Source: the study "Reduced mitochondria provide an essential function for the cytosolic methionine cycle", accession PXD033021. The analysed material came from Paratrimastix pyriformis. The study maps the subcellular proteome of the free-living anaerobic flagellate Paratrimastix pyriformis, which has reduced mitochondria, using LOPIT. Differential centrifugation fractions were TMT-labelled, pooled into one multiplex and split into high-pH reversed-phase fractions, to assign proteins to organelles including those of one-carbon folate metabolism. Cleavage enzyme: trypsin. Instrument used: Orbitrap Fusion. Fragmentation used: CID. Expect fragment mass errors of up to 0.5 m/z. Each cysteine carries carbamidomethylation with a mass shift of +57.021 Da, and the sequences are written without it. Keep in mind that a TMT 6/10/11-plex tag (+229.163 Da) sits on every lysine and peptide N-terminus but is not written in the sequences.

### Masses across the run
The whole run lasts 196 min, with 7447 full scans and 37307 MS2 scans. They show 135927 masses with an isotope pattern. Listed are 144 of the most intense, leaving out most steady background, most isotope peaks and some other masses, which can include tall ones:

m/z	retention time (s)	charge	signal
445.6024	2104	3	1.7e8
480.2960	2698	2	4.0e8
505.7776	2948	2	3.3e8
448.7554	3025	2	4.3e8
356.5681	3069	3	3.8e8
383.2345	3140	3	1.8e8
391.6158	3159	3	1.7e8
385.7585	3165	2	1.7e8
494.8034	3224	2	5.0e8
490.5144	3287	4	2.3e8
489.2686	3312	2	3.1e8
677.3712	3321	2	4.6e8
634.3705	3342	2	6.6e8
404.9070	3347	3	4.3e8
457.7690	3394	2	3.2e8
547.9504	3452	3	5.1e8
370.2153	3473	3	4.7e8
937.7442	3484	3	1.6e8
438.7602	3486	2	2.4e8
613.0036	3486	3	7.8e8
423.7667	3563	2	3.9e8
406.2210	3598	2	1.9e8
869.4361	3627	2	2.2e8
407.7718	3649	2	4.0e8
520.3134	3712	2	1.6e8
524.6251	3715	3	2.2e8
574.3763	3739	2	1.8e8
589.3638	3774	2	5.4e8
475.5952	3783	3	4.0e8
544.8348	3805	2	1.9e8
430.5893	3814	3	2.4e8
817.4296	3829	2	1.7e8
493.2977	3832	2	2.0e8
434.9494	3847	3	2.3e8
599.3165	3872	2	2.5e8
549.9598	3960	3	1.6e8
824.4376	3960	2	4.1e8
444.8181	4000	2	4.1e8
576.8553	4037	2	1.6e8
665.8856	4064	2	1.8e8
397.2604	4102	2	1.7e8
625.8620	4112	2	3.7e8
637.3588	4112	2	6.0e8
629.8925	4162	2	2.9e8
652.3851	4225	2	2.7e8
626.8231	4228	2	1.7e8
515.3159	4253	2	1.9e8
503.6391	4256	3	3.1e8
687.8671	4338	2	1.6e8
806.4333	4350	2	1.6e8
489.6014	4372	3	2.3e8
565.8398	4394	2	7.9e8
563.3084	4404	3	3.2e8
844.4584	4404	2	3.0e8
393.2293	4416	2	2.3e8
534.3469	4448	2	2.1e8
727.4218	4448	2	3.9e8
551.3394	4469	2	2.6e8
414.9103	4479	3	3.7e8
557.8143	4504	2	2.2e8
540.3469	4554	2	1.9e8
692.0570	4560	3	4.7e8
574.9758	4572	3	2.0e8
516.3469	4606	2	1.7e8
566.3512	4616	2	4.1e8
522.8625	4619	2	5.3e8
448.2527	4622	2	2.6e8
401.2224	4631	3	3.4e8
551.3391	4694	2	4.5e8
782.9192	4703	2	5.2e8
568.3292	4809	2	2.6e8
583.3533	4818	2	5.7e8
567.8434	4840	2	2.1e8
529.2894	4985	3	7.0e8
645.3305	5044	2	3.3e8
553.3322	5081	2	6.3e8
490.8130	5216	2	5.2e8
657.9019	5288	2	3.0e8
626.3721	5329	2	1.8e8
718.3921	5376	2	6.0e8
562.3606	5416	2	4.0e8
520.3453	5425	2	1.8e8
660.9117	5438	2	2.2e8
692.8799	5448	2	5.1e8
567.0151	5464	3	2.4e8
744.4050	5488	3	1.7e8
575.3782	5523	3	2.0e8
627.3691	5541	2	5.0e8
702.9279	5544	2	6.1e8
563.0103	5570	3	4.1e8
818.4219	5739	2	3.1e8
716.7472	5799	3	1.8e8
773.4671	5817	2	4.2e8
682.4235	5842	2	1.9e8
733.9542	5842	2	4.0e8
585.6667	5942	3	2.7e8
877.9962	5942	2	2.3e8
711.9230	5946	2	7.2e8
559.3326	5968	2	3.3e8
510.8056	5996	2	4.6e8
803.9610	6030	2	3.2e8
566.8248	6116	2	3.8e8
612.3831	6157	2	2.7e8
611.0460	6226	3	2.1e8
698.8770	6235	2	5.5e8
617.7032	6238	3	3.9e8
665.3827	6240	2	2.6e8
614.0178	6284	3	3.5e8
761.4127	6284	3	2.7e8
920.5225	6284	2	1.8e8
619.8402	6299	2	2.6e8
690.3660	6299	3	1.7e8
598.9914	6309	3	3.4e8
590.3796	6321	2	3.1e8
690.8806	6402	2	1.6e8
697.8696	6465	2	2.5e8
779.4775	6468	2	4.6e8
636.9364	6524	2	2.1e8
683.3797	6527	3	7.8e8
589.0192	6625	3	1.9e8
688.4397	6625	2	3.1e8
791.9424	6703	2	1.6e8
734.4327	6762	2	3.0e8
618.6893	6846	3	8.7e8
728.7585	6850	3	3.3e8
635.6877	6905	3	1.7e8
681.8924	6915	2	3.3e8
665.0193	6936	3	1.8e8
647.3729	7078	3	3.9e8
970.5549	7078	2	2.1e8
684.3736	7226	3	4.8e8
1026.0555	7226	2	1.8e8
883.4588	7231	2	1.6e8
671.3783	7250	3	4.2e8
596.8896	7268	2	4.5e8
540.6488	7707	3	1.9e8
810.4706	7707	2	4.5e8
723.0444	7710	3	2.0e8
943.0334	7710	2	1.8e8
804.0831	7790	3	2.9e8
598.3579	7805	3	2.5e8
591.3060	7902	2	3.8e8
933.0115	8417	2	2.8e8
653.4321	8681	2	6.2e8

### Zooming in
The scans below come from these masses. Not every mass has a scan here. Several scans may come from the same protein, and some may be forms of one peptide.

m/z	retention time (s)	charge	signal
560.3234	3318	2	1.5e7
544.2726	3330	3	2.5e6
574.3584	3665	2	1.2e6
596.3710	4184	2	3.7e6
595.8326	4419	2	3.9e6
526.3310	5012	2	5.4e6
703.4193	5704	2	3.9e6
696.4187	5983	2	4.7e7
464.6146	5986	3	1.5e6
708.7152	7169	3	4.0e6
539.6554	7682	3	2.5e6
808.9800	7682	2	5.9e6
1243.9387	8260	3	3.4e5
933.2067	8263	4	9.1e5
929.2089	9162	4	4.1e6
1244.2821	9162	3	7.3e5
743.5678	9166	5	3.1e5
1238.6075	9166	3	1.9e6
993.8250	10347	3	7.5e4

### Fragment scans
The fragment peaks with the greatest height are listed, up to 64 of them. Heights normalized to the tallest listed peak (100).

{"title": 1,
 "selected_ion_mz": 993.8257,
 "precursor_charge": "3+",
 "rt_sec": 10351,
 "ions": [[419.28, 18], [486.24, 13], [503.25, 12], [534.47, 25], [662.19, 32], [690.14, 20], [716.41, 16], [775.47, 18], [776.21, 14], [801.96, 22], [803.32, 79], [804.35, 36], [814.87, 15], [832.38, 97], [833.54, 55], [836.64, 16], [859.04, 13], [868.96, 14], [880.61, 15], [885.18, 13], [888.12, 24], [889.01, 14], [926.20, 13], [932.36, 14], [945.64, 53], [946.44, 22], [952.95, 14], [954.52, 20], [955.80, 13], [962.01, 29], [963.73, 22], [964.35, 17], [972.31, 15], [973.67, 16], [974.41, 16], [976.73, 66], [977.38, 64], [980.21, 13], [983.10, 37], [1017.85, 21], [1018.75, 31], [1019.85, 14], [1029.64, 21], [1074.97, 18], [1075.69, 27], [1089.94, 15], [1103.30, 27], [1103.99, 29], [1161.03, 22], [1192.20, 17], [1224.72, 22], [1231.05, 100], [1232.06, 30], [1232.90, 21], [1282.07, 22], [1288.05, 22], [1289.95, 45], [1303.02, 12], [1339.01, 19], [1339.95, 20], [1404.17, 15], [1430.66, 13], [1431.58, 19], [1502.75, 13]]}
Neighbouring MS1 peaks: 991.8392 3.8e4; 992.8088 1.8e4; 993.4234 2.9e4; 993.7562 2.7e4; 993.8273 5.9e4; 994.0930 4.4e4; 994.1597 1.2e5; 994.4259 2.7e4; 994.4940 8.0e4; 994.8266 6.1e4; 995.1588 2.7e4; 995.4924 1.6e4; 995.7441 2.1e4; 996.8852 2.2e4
Peak assignments: 534.47 y4 | 662.19 y5 +Q | 832.38 y7 +GL | 945.64 y8 +L | 976.73 y17^2 | 690.14 b4 | 803.32 b5 +L | 1430.66 b10 | 801.96 b12^2 +AT | 1017.85 b16^2 | 1074.97 b17^2 +L | 1103.30 b18^2 +G | 1339.01 b22^2 | 775.47 y6 or y14^2 | 888.12 b14^2 or y16-NH3^2 | 804.35 b5 iso1 | 833.54 y7 iso1
Call: DNACLPQCLEATGDFLLGLQMVER (prob. 90%)
From: Uncharacterized protein (PAPYR_2042, A0ABQ8UQP7)

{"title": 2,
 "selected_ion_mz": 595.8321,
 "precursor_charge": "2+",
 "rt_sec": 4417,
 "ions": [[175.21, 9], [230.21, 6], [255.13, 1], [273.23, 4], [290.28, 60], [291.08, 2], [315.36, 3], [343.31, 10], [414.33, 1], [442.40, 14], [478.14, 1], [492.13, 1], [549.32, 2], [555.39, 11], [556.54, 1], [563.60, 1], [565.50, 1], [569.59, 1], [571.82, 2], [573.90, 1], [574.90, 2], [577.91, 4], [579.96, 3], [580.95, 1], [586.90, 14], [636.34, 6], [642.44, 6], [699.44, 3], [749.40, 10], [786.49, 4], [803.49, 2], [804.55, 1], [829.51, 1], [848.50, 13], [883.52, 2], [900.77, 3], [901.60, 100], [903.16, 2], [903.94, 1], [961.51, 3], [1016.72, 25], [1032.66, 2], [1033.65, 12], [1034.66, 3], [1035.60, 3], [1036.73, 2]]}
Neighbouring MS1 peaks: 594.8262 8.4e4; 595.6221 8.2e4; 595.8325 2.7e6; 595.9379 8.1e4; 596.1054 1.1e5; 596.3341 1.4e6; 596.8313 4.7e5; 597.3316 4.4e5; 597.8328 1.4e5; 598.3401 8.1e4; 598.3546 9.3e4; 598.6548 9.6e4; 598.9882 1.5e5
Peak assignments: 175.21 y1 +R | 290.28 y2 +D | 636.34 y6 | 749.40 y7 +L | 848.50 y8 +V | 343.31 b1 +L | 442.40 b2 +V | 555.39 b3 +L | 642.44 b4 +S | 699.44 b5 +G | 786.49 b6 +S | 901.60 b7 +D | 1016.72 b8 +D | 273.23 y2-NH3 | 883.52 b7-H2O | 315.36 a1 | 586.90 prec-H2O^2 | 556.54 b3 iso1
Call: LVLSGSDDR (prob. 99%)
From: POC1 centriolar protein A (PAPYR_7400, A0ABQ8UD82)

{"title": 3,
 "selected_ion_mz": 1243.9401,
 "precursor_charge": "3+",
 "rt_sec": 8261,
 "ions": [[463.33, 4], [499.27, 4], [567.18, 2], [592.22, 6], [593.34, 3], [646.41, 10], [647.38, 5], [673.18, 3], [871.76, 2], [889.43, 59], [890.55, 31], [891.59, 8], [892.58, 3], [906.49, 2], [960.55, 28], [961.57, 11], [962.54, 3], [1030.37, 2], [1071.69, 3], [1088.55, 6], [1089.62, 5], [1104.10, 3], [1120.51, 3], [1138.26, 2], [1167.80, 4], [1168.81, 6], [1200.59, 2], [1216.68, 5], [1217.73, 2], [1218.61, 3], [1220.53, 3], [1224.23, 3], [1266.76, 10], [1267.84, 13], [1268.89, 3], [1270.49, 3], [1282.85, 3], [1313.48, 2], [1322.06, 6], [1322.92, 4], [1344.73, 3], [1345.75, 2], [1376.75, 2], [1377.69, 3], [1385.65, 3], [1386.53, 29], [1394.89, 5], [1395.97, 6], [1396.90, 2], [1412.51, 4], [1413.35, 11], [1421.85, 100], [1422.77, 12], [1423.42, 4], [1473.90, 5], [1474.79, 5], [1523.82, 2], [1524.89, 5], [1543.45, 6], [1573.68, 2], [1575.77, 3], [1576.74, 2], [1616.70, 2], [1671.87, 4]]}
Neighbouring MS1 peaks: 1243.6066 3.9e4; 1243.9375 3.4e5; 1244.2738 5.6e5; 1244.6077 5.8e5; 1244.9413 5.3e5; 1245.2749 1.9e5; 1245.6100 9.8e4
Peak assignments: 463.33 y2 +SK | 889.43 y6 | 960.55 y7 +A | 1088.55 y8 +Q | 1216.68 y9 +Q | 1344.73 y10 +Q | 1473.90 y11 +E | 1104.10 y17^2 | 1168.81 y18^2 +E | 499.27 b3 +VGL | 646.41 b4 +F | 906.49 b6 +PY | 1167.80 b8 +NF | 1266.76 b9 +V | 1394.89 b10 +Q | 1523.82 b11 +E | 1385.65 b21^2 | 647.38 b4 iso1 | 890.55 y6 iso1 | 961.57 y7 iso1 | 1089.62 y8 iso1 | 1217.73 y9 iso1 | 1345.75 y10 iso1 | 1474.79 y11 iso1
Call: VGLFPYNFVQEM(+15.99)NEDEVEQQQAPAEESK (prob. 99%)
From: Dual adapter for phosphotyrosine and 3-phosphotyrosine and 3-phosphoinositide (PAPYR_9244, A0ABQ8UCJ1)

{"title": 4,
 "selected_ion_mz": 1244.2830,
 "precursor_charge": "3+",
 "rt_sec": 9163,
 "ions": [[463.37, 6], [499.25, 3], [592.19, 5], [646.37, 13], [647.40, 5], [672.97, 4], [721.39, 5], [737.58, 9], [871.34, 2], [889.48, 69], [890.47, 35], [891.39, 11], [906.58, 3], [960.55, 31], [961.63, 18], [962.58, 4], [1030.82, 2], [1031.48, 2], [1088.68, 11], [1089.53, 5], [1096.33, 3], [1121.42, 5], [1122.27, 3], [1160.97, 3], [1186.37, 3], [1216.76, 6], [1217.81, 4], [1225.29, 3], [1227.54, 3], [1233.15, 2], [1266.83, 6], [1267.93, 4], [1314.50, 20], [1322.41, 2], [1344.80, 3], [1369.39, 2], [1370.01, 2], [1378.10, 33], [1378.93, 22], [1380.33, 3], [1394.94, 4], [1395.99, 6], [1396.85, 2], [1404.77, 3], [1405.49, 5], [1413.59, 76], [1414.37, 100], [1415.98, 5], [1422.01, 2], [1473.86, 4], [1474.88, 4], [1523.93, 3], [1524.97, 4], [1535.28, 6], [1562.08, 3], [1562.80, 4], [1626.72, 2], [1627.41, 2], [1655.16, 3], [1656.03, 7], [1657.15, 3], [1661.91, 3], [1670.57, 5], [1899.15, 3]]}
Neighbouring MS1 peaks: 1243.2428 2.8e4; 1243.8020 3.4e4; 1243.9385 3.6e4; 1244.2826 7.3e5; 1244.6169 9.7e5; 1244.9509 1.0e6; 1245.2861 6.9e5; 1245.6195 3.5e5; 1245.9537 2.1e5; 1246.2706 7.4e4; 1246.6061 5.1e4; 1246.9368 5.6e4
Peak assignments: 463.37 y2 +SK | 592.19 y3 +E | 721.39 y4 +E | 889.48 y6 +PA | 960.55 y7 +A | 1088.68 y8 +Q | 1216.76 y9 +Q | 1344.80 y10 +Q | 672.97 y10^2 | 1473.86 y11 +E | 737.58 y11^2 | 1233.15 y19^2 | 1413.59 y22^2 +NFV | 499.25 b3 +VGL | 646.37 b4 +F | 906.58 b6 +PY | 1266.83 b9 +NFV | 1394.94 b10 +Q | 1523.93 b11 +E | 1322.41 b20^2 | 647.40 b4 iso1 | 890.47 y6 iso1 | 961.63 y7 iso1 | 1089.53 y8 iso1 | 1217.81 y9 iso1 | 1267.93 b9 iso1 | 1474.88 y11 iso1
Call: VGLFPYNFVQEM(+15.99)N(+0.98)EDEVEQQQAPAEESK (prob. 40%); else VGLFPYNFVQEM(+15.99)NEDEVEQQQAPAEESK via the M+1 peak (prob. 40%); else VGLFPYNFVQ(+0.98)EM(+15.99)NEDEVEQQQAPAEESK (prob. 5%)
Deamidation and a 13C precursor both add about 1 Da.
From: Dual adapter for phosphotyrosine and 3-phosphotyrosine and 3-phosphoinositide (PAPYR_9244, A0ABQ8UCJ1)

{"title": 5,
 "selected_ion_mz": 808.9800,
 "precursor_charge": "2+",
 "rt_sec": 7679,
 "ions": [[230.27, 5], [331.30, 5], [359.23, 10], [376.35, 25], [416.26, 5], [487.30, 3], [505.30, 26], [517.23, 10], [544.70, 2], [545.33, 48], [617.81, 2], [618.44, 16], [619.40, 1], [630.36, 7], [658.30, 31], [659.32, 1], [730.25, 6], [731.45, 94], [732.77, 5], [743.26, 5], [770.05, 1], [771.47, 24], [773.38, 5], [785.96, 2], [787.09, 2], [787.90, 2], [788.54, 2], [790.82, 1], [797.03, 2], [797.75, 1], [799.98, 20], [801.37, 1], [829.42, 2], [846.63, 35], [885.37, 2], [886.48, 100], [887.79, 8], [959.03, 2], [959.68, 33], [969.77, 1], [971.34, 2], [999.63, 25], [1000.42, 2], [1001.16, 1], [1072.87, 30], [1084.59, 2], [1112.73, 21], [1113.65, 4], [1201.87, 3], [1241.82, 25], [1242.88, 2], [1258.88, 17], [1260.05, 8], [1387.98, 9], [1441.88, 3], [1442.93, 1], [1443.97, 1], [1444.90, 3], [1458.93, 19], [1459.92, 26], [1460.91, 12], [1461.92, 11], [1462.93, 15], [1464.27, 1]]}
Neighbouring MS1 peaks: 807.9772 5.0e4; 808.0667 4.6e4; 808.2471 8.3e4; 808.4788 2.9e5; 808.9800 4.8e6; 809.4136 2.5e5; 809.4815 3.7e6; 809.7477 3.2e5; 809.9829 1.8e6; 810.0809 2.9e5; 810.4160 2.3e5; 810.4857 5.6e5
Peak assignments: 376.35 y1 +K | 505.30 y2 +E | 618.44 y3 +I | 731.45 y4 +L | 846.63 y5 +D | 959.68 y6 +I | 1072.87 y7 +I | 1201.87 y8 +E | 1258.88 y9 +G | 359.23 b1 +E | 416.26 b2 +G | 545.33 b3 +E | 658.30 b4 +I | 771.47 b5 +I | 886.48 b6 +D | 999.63 b7 +L | 1112.73 b8 +I | 487.30 y2-H2O | 331.30 a1 | 517.23 a3 | 630.36 a4 | 1241.82 b9 or y9-NH3 | 799.98 prec-H2O^2 | 619.40 y3 iso1 | 659.32 b4 iso1 | 1113.65 b8 iso1 | 1260.05 y9 iso1
Call: EGEIIDLIEK (prob. 99%)
From: Dual adapter for phosphotyrosine and 3-phosphotyrosine and 3-phosphoinositide (PAPYR_9244, A0ABQ8UCJ1)

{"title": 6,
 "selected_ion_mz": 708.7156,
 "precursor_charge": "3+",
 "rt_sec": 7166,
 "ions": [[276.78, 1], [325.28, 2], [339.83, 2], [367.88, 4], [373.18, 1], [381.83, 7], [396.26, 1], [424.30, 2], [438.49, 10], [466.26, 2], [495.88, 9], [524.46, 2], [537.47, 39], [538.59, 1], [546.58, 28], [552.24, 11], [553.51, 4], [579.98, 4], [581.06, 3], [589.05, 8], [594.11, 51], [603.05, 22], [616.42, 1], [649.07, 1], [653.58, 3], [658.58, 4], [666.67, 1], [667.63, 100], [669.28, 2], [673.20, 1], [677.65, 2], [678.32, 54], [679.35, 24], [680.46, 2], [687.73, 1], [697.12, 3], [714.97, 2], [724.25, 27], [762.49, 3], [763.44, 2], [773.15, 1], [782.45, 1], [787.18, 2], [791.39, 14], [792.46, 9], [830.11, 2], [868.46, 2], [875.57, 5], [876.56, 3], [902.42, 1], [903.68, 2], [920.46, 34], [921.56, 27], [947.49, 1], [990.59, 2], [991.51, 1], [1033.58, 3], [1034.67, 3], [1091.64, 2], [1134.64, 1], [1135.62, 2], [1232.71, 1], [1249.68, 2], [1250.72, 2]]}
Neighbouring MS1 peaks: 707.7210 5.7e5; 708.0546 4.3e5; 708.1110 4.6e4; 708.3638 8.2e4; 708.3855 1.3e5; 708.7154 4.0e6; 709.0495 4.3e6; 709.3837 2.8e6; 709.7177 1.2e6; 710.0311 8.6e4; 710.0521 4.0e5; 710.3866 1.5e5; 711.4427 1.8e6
Peak assignments: 466.26 y4 | 678.32 y6 +PD | 339.83 y6^2 | 791.39 y7 +L | 920.46 y8 +E | 1033.58 y9 +I | 1249.68 y11 +DT | 787.18 y14^2 +PLI | 424.30 b2 +HG | 552.24 b3 +Q | 762.49 b5 +PL | 381.83 b5^2 | 875.57 b6 +I | 438.49 b6^2 | 495.88 b7^2 +D | 1091.64 b8 +T | 546.58 b8^2 | 603.05 b9^2 +I | 667.63 b10^2 +E | 724.25 b11^2 +L | 903.68 b14^2 +PDF | 537.47 b8-H2O^2 | 594.11 b9-H2O^2 | 524.46 a3 | 679.35 y6 iso1 | 763.44 b5 iso1 | 792.46 y7 iso1 | 876.56 b6 iso1
Call: HGQPLIDTIELPDFSGR (prob. 99%)
From: Substrate of the Dot/Icm secretion system (PAPYR_10111, A0ABQ8U6Q5)

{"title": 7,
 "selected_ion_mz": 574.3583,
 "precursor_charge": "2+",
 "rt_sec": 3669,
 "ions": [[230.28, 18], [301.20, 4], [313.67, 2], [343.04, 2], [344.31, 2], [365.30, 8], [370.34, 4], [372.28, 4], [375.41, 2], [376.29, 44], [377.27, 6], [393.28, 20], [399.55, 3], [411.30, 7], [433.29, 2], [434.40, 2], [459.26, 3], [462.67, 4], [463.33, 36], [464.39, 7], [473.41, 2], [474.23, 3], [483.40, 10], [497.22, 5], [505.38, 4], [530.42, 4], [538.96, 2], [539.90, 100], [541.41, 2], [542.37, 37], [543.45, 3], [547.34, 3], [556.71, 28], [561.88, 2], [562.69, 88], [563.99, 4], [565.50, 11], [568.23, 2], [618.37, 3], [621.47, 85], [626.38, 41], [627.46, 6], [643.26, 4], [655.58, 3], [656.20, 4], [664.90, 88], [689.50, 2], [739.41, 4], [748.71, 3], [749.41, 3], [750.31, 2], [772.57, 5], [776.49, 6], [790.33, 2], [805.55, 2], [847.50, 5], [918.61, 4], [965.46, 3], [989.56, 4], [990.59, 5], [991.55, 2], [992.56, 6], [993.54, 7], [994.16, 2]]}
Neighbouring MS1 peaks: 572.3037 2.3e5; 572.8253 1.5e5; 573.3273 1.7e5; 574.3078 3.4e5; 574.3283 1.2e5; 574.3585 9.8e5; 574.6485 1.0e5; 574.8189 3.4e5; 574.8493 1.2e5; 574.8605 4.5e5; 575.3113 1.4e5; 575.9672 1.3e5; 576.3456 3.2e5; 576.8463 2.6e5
Peak assignments: 376.29 y1 +K | 505.38 y2 +E | 618.37 y3 +L | 689.50 y4 +A | 776.49 y5 +S | 847.50 y6 +A | 301.20 b1 +A | 372.28 b2 +A | 459.26 b3 +S | 530.42 b4 +A | 772.57 b6 +LE | 565.50 prec-H2O^2 | 377.27 y1 iso1
Call: AASALEK (prob. 90%)
From: UBA domain-containing protein (PAPYR_9786, A0ABQ8U995)

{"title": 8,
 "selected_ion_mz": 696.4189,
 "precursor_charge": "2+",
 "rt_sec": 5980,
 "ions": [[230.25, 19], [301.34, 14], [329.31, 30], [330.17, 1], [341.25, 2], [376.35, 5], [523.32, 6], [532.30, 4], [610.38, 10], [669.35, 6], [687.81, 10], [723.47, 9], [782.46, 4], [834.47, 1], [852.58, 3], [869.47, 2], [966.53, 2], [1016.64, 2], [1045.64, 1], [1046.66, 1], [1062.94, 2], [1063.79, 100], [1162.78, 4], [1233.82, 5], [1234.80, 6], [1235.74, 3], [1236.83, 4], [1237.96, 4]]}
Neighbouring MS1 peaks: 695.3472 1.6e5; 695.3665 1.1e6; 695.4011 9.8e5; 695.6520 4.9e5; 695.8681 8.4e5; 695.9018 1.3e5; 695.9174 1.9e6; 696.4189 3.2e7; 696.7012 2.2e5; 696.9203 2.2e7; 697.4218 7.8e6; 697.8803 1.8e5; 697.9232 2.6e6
Peak assignments: 376.35 y1 +K | 610.38 y3 +SF | 723.47 y4 +L | 966.53 y6 +NE | 1063.79 y7 +P | 532.30 y7^2 | 329.31 b1 +V | 669.35 b4 +PNE | 782.46 b5 +L | 869.47 b6 +S | 1016.64 b7 +F | 834.47 y5-H2O | 1045.64 y7-H2O | 301.34 a1
Call: VPNELSFK (prob. 99%)
From: Dual adapter for phosphotyrosine and 3-phosphotyrosine and 3-phosphoinositide (PAPYR_9244, A0ABQ8UCJ1)

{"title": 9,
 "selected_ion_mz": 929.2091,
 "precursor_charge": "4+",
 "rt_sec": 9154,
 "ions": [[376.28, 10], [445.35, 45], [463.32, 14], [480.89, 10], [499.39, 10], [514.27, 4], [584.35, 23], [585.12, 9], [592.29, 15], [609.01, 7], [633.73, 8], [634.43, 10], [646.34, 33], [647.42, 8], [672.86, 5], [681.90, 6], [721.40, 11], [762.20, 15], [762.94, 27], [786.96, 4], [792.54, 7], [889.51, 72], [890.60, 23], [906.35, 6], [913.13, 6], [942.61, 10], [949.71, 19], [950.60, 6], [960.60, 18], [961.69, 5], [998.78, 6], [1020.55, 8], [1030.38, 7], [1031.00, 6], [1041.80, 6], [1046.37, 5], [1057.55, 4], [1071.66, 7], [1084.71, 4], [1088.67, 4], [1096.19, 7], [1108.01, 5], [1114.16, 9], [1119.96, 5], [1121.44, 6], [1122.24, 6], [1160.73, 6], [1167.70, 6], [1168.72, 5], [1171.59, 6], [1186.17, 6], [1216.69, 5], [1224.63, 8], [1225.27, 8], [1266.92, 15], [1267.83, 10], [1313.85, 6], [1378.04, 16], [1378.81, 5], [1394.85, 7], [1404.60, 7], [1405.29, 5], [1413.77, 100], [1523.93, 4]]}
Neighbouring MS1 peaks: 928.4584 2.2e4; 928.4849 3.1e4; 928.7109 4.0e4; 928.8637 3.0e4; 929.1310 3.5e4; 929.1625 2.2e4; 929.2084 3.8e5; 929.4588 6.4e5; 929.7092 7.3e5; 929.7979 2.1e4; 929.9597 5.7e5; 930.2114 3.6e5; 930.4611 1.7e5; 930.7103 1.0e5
Relative to scan 3, this peptide measures about 15.99 Da lighter. Shared peaks include that scan's b8, b10, b11, y2, y6, y7, y8 and y9. Moved by the same mass, divided by the ion's charge: scan 3's b21^2 to 1378.04, y17^2 to 1096.19, y18^2 to 1160.73.
Peak assignments: 376.28 y1 +K | 463.32 y2 +S | 592.29 y3 +E | 721.40 y4 +E | 792.54 y5 +A | 889.51 y6 +P | 960.60 y7 +A | 480.89 y7^2 | 1088.67 y8 +Q | 1216.69 y9 +Q | 609.01 y9^2 | 672.86 y10^2 +Q | 786.96 y12^2 +VE | 1096.19 y17^2 | 1160.73 y18^2 +E | 1224.63 y19^2 +Q | 499.39 b3 +VGL | 646.34 b4 +F | 1020.55 b7 +PYN | 1167.70 b8 +F | 584.35 b8^2 | 1394.85 b10 +VQ | 1523.93 b11 +E | 949.71 b14^2 +MNE | 1313.85 b20^2 | 1378.04 b21^2 +Q | 942.61 y7-H2O | 445.35 y6^2 or y2-H2O | 647.42 b4 iso1 | 890.60 y6 iso1 | 961.69 y7 iso1 | 1168.72 b8 iso1
Call: VGLFPYNFVQEMNEDEVEQQQAPAEESK (prob. 99%)
From: Dual adapter for phosphotyrosine and 3-phosphotyrosine and 3-phosphoinositide (PAPYR_9244, A0ABQ8UCJ1)

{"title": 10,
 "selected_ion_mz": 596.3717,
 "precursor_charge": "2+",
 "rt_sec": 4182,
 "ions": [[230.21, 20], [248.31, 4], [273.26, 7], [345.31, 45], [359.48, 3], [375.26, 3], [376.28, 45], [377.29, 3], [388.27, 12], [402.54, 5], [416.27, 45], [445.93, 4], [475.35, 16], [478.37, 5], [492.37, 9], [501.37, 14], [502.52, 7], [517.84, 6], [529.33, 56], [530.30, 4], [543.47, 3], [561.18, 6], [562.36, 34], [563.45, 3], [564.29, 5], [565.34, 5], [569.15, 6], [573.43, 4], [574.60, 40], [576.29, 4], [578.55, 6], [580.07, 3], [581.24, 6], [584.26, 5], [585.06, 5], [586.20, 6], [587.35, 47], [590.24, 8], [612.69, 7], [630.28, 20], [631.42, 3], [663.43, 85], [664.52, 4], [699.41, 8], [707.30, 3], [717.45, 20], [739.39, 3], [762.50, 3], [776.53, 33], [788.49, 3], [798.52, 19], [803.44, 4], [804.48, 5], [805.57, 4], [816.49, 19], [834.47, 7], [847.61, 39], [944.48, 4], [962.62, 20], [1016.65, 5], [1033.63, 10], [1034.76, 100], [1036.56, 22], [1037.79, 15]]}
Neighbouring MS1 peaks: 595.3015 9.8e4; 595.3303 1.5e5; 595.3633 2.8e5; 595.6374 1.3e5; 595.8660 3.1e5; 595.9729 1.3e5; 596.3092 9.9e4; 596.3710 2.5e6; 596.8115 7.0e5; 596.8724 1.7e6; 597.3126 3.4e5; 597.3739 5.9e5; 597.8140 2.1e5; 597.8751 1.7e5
Peak assignments: 376.28 y1 +K | 475.35 y2 +V | 562.36 y3 +S | 663.43 y4 +T | 776.53 y5 +I | 847.61 y6 +A | 345.31 b1 +D | 416.27 b2 +A | 529.33 b3 +I | 630.28 b4 +T | 717.45 b5 +S | 816.49 b6 +V | 699.41 b5-H2O | 798.52 b6-H2O | 388.27 a2 | 501.37 a3 | 788.49 a6 | 587.35 prec-H2O^2 | 377.29 y1 iso1 | 530.30 b3 iso1 | 563.45 y3 iso1 | 631.42 b4 iso1 | 664.52 y4 iso1
Call: DAITSVK (prob. 99%)
From: POC1 centriolar protein A (PAPYR_7400, A0ABQ8UD82)

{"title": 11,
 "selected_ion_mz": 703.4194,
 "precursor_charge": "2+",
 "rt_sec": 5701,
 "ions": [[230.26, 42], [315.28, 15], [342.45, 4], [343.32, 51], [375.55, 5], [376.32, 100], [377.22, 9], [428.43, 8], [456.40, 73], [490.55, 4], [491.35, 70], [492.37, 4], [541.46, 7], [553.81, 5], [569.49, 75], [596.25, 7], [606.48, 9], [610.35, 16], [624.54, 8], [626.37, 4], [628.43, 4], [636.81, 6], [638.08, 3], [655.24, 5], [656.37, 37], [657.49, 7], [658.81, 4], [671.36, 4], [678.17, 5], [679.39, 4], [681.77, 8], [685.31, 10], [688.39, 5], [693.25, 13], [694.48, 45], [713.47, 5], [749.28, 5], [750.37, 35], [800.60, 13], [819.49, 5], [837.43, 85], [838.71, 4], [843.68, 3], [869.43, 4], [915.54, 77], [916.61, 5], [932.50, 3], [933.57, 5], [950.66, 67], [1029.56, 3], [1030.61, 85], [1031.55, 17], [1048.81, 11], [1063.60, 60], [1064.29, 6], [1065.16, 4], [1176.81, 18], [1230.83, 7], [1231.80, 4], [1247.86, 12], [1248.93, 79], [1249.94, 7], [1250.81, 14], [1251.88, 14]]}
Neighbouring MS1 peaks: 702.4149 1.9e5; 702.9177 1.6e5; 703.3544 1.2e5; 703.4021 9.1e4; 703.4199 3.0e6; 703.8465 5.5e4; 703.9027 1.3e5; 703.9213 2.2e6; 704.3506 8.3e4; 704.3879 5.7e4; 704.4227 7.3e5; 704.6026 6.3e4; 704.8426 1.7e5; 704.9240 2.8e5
Peak assignments: 376.32 y1 +K | 491.35 y2 +D | 606.48 y3 +D | 693.25 y4 +S | 750.37 y5 +G | 837.43 y6 +S | 950.66 y7 +L | 1063.60 y8 +L | 343.32 b1 +L | 456.40 b2 +L | 569.49 b3 +L | 656.37 b4 +S | 713.47 b5 +G | 800.60 b6 +S | 915.54 b7 +D | 1030.61 b8 +D | 819.49 y6-H2O | 932.50 y7-H2O | 933.57 y7-NH3 | 315.28 a1 | 428.43 a2 | 541.46 a3 | 694.48 prec-H2O^2 | 377.22 y1 iso1 | 492.37 y2 iso1 | 657.49 b4 iso1 | 916.61 b7 iso1 | 1031.55 b8 iso1
Call: LLLSGSDDK (prob. 99%)
From: POC1 centriolar protein A (PAPYR_7400, A0ABQ8UD82)

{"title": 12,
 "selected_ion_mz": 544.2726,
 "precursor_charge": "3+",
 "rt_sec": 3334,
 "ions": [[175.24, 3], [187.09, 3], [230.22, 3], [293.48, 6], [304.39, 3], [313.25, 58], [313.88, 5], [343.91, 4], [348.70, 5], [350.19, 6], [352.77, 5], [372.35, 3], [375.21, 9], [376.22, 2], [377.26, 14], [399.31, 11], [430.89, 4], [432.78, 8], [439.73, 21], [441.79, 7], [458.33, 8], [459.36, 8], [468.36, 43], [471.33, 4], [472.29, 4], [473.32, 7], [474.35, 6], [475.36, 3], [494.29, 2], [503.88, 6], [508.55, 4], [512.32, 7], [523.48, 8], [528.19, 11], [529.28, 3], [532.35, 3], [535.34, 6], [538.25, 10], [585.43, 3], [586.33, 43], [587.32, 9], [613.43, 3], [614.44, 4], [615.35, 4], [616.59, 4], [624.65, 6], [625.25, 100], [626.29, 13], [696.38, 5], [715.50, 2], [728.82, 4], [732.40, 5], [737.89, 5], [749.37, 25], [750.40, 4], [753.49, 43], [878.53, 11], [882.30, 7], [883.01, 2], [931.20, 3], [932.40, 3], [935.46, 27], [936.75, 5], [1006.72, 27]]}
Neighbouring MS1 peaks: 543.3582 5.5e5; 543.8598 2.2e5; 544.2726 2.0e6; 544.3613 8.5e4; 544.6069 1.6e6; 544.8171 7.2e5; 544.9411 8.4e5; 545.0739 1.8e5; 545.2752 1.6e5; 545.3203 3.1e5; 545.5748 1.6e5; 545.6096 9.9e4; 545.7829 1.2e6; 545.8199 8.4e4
Peak assignments: 175.24 y1 +R | 399.31 y3 +SH | 528.19 y4 +E | 625.25 y5 +P | 313.25 y5^2 | 696.38 y6 +A | 348.70 y6^2 | 753.49 y7 +G | 377.26 y7^2 | 882.30 y8 +E | 441.79 y8^2 | 458.33 b2 +LD | 586.33 b3 +Q | 749.37 b4 +Y | 375.21 b4^2 | 878.53 b5 +E | 439.73 b5^2 | 935.46 b6 +G | 468.36 b6^2 | 1006.72 b7 +A | 728.82 b11^2 | 732.40 b4-NH3 | 538.25 prec-H2O^3 | 529.28 y4 iso1 | 626.29 y5 iso1 | 750.40 b4 iso1
Call: LDQYEGAPESHR (prob. 99%)
From: Substrate of the Dot/Icm secretion system (PAPYR_10111, A0ABQ8U6Q5)

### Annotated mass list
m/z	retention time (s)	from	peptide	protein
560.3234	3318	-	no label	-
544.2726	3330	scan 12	LDQYEGAPESHR	Substrate of the Dot/Icm secretion system (A0ABQ8U6Q5)
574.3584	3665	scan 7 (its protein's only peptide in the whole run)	AASALEK	UBA domain-containing protein (A0ABQ8U995) (rests on one peptide)
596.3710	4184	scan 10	DAITSVK	POC1 centriolar protein A (A0ABQ8UD82)
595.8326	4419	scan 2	LVLSGSDDR	POC1 centriolar protein A (A0ABQ8UD82)
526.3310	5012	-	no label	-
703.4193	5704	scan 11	LLLSGSDDK	POC1 centriolar protein A (A0ABQ8UD82)
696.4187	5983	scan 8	VPNELSFK	Dual adapter for phosphotyrosine and 3-phosphotyrosine and 3-phosphoinositide (A0ABQ8UCJ1)
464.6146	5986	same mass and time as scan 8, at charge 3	VPNELSFK	Dual adapter for phosphotyrosine and 3-phosphotyrosine and 3-phosphoinositide (A0ABQ8UCJ1)
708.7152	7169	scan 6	HGQPLIDTIELPDFSGR	Substrate of the Dot/Icm secretion system (A0ABQ8U6Q5)
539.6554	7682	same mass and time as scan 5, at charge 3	EGEIIDLIEK	Dual adapter for phosphotyrosine and 3-phosphotyrosine and 3-phosphoinositide (A0ABQ8UCJ1)
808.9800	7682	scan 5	EGEIIDLIEK	Dual adapter for phosphotyrosine and 3-phosphotyrosine and 3-phosphoinositide (A0ABQ8UCJ1)
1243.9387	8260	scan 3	VGLFPYNFVQEM(+15.99)NEDEVEQQQAPAEESK	Dual adapter for phosphotyrosine and 3-phosphotyrosine and 3-phosphoinositide (A0ABQ8UCJ1)
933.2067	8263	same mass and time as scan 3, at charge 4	VGLFPYNFVQEM(+15.99)NEDEVEQQQAPAEESK	Dual adapter for phosphotyrosine and 3-phosphotyrosine and 3-phosphoinositide (A0ABQ8UCJ1)
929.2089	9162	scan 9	VGLFPYNFVQEMNEDEVEQQQAPAEESK	Dual adapter for phosphotyrosine and 3-phosphotyrosine and 3-phosphoinositide (A0ABQ8UCJ1)
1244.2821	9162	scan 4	VGLFPYNFVQEM(+15.99)N(+0.98)EDEVEQQQAPAEESK (uncertain)	Dual adapter for phosphotyrosine and 3-phosphotyrosine and 3-phosphoinositide (A0ABQ8UCJ1)
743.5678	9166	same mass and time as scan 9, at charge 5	VGLFPYNFVQEMNEDEVEQQQAPAEESK	Dual adapter for phosphotyrosine and 3-phosphotyrosine and 3-phosphoinositide (A0ABQ8UCJ1)
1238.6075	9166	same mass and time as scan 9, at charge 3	VGLFPYNFVQEMNEDEVEQQQAPAEESK	Dual adapter for phosphotyrosine and 3-phosphotyrosine and 3-phosphoinositide (A0ABQ8UCJ1)
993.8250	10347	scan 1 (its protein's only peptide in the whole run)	DNACLPQCLEATGDFLLGLQMVER	Uncharacterized protein (A0ABQ8UQP7) (rests on one peptide)

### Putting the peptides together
- Scans 2, 10 and 11: 3 peptides of POC1 centriolar protein A (PAPYR_7400, A0ABQ8UD82). These scans cover residues 61-67, 116-124 and 158-166 of its 484 residues.
- Scans 3, 4, 5, 8 and 9: 3 peptides of Dual adapter for phosphotyrosine and 3-phosphotyrosine and 3-phosphoinositide (PAPYR_9244, A0ABQ8UCJ1). These scans cover residues 156-173 and 187-214 of its 319 residues.
- Scans 6 and 12: 2 peptides of Substrate of the Dot/Icm secretion system (PAPYR_10111, A0ABQ8U6Q5). These scans cover residues 25-36 and 343-359 of its 450 residues.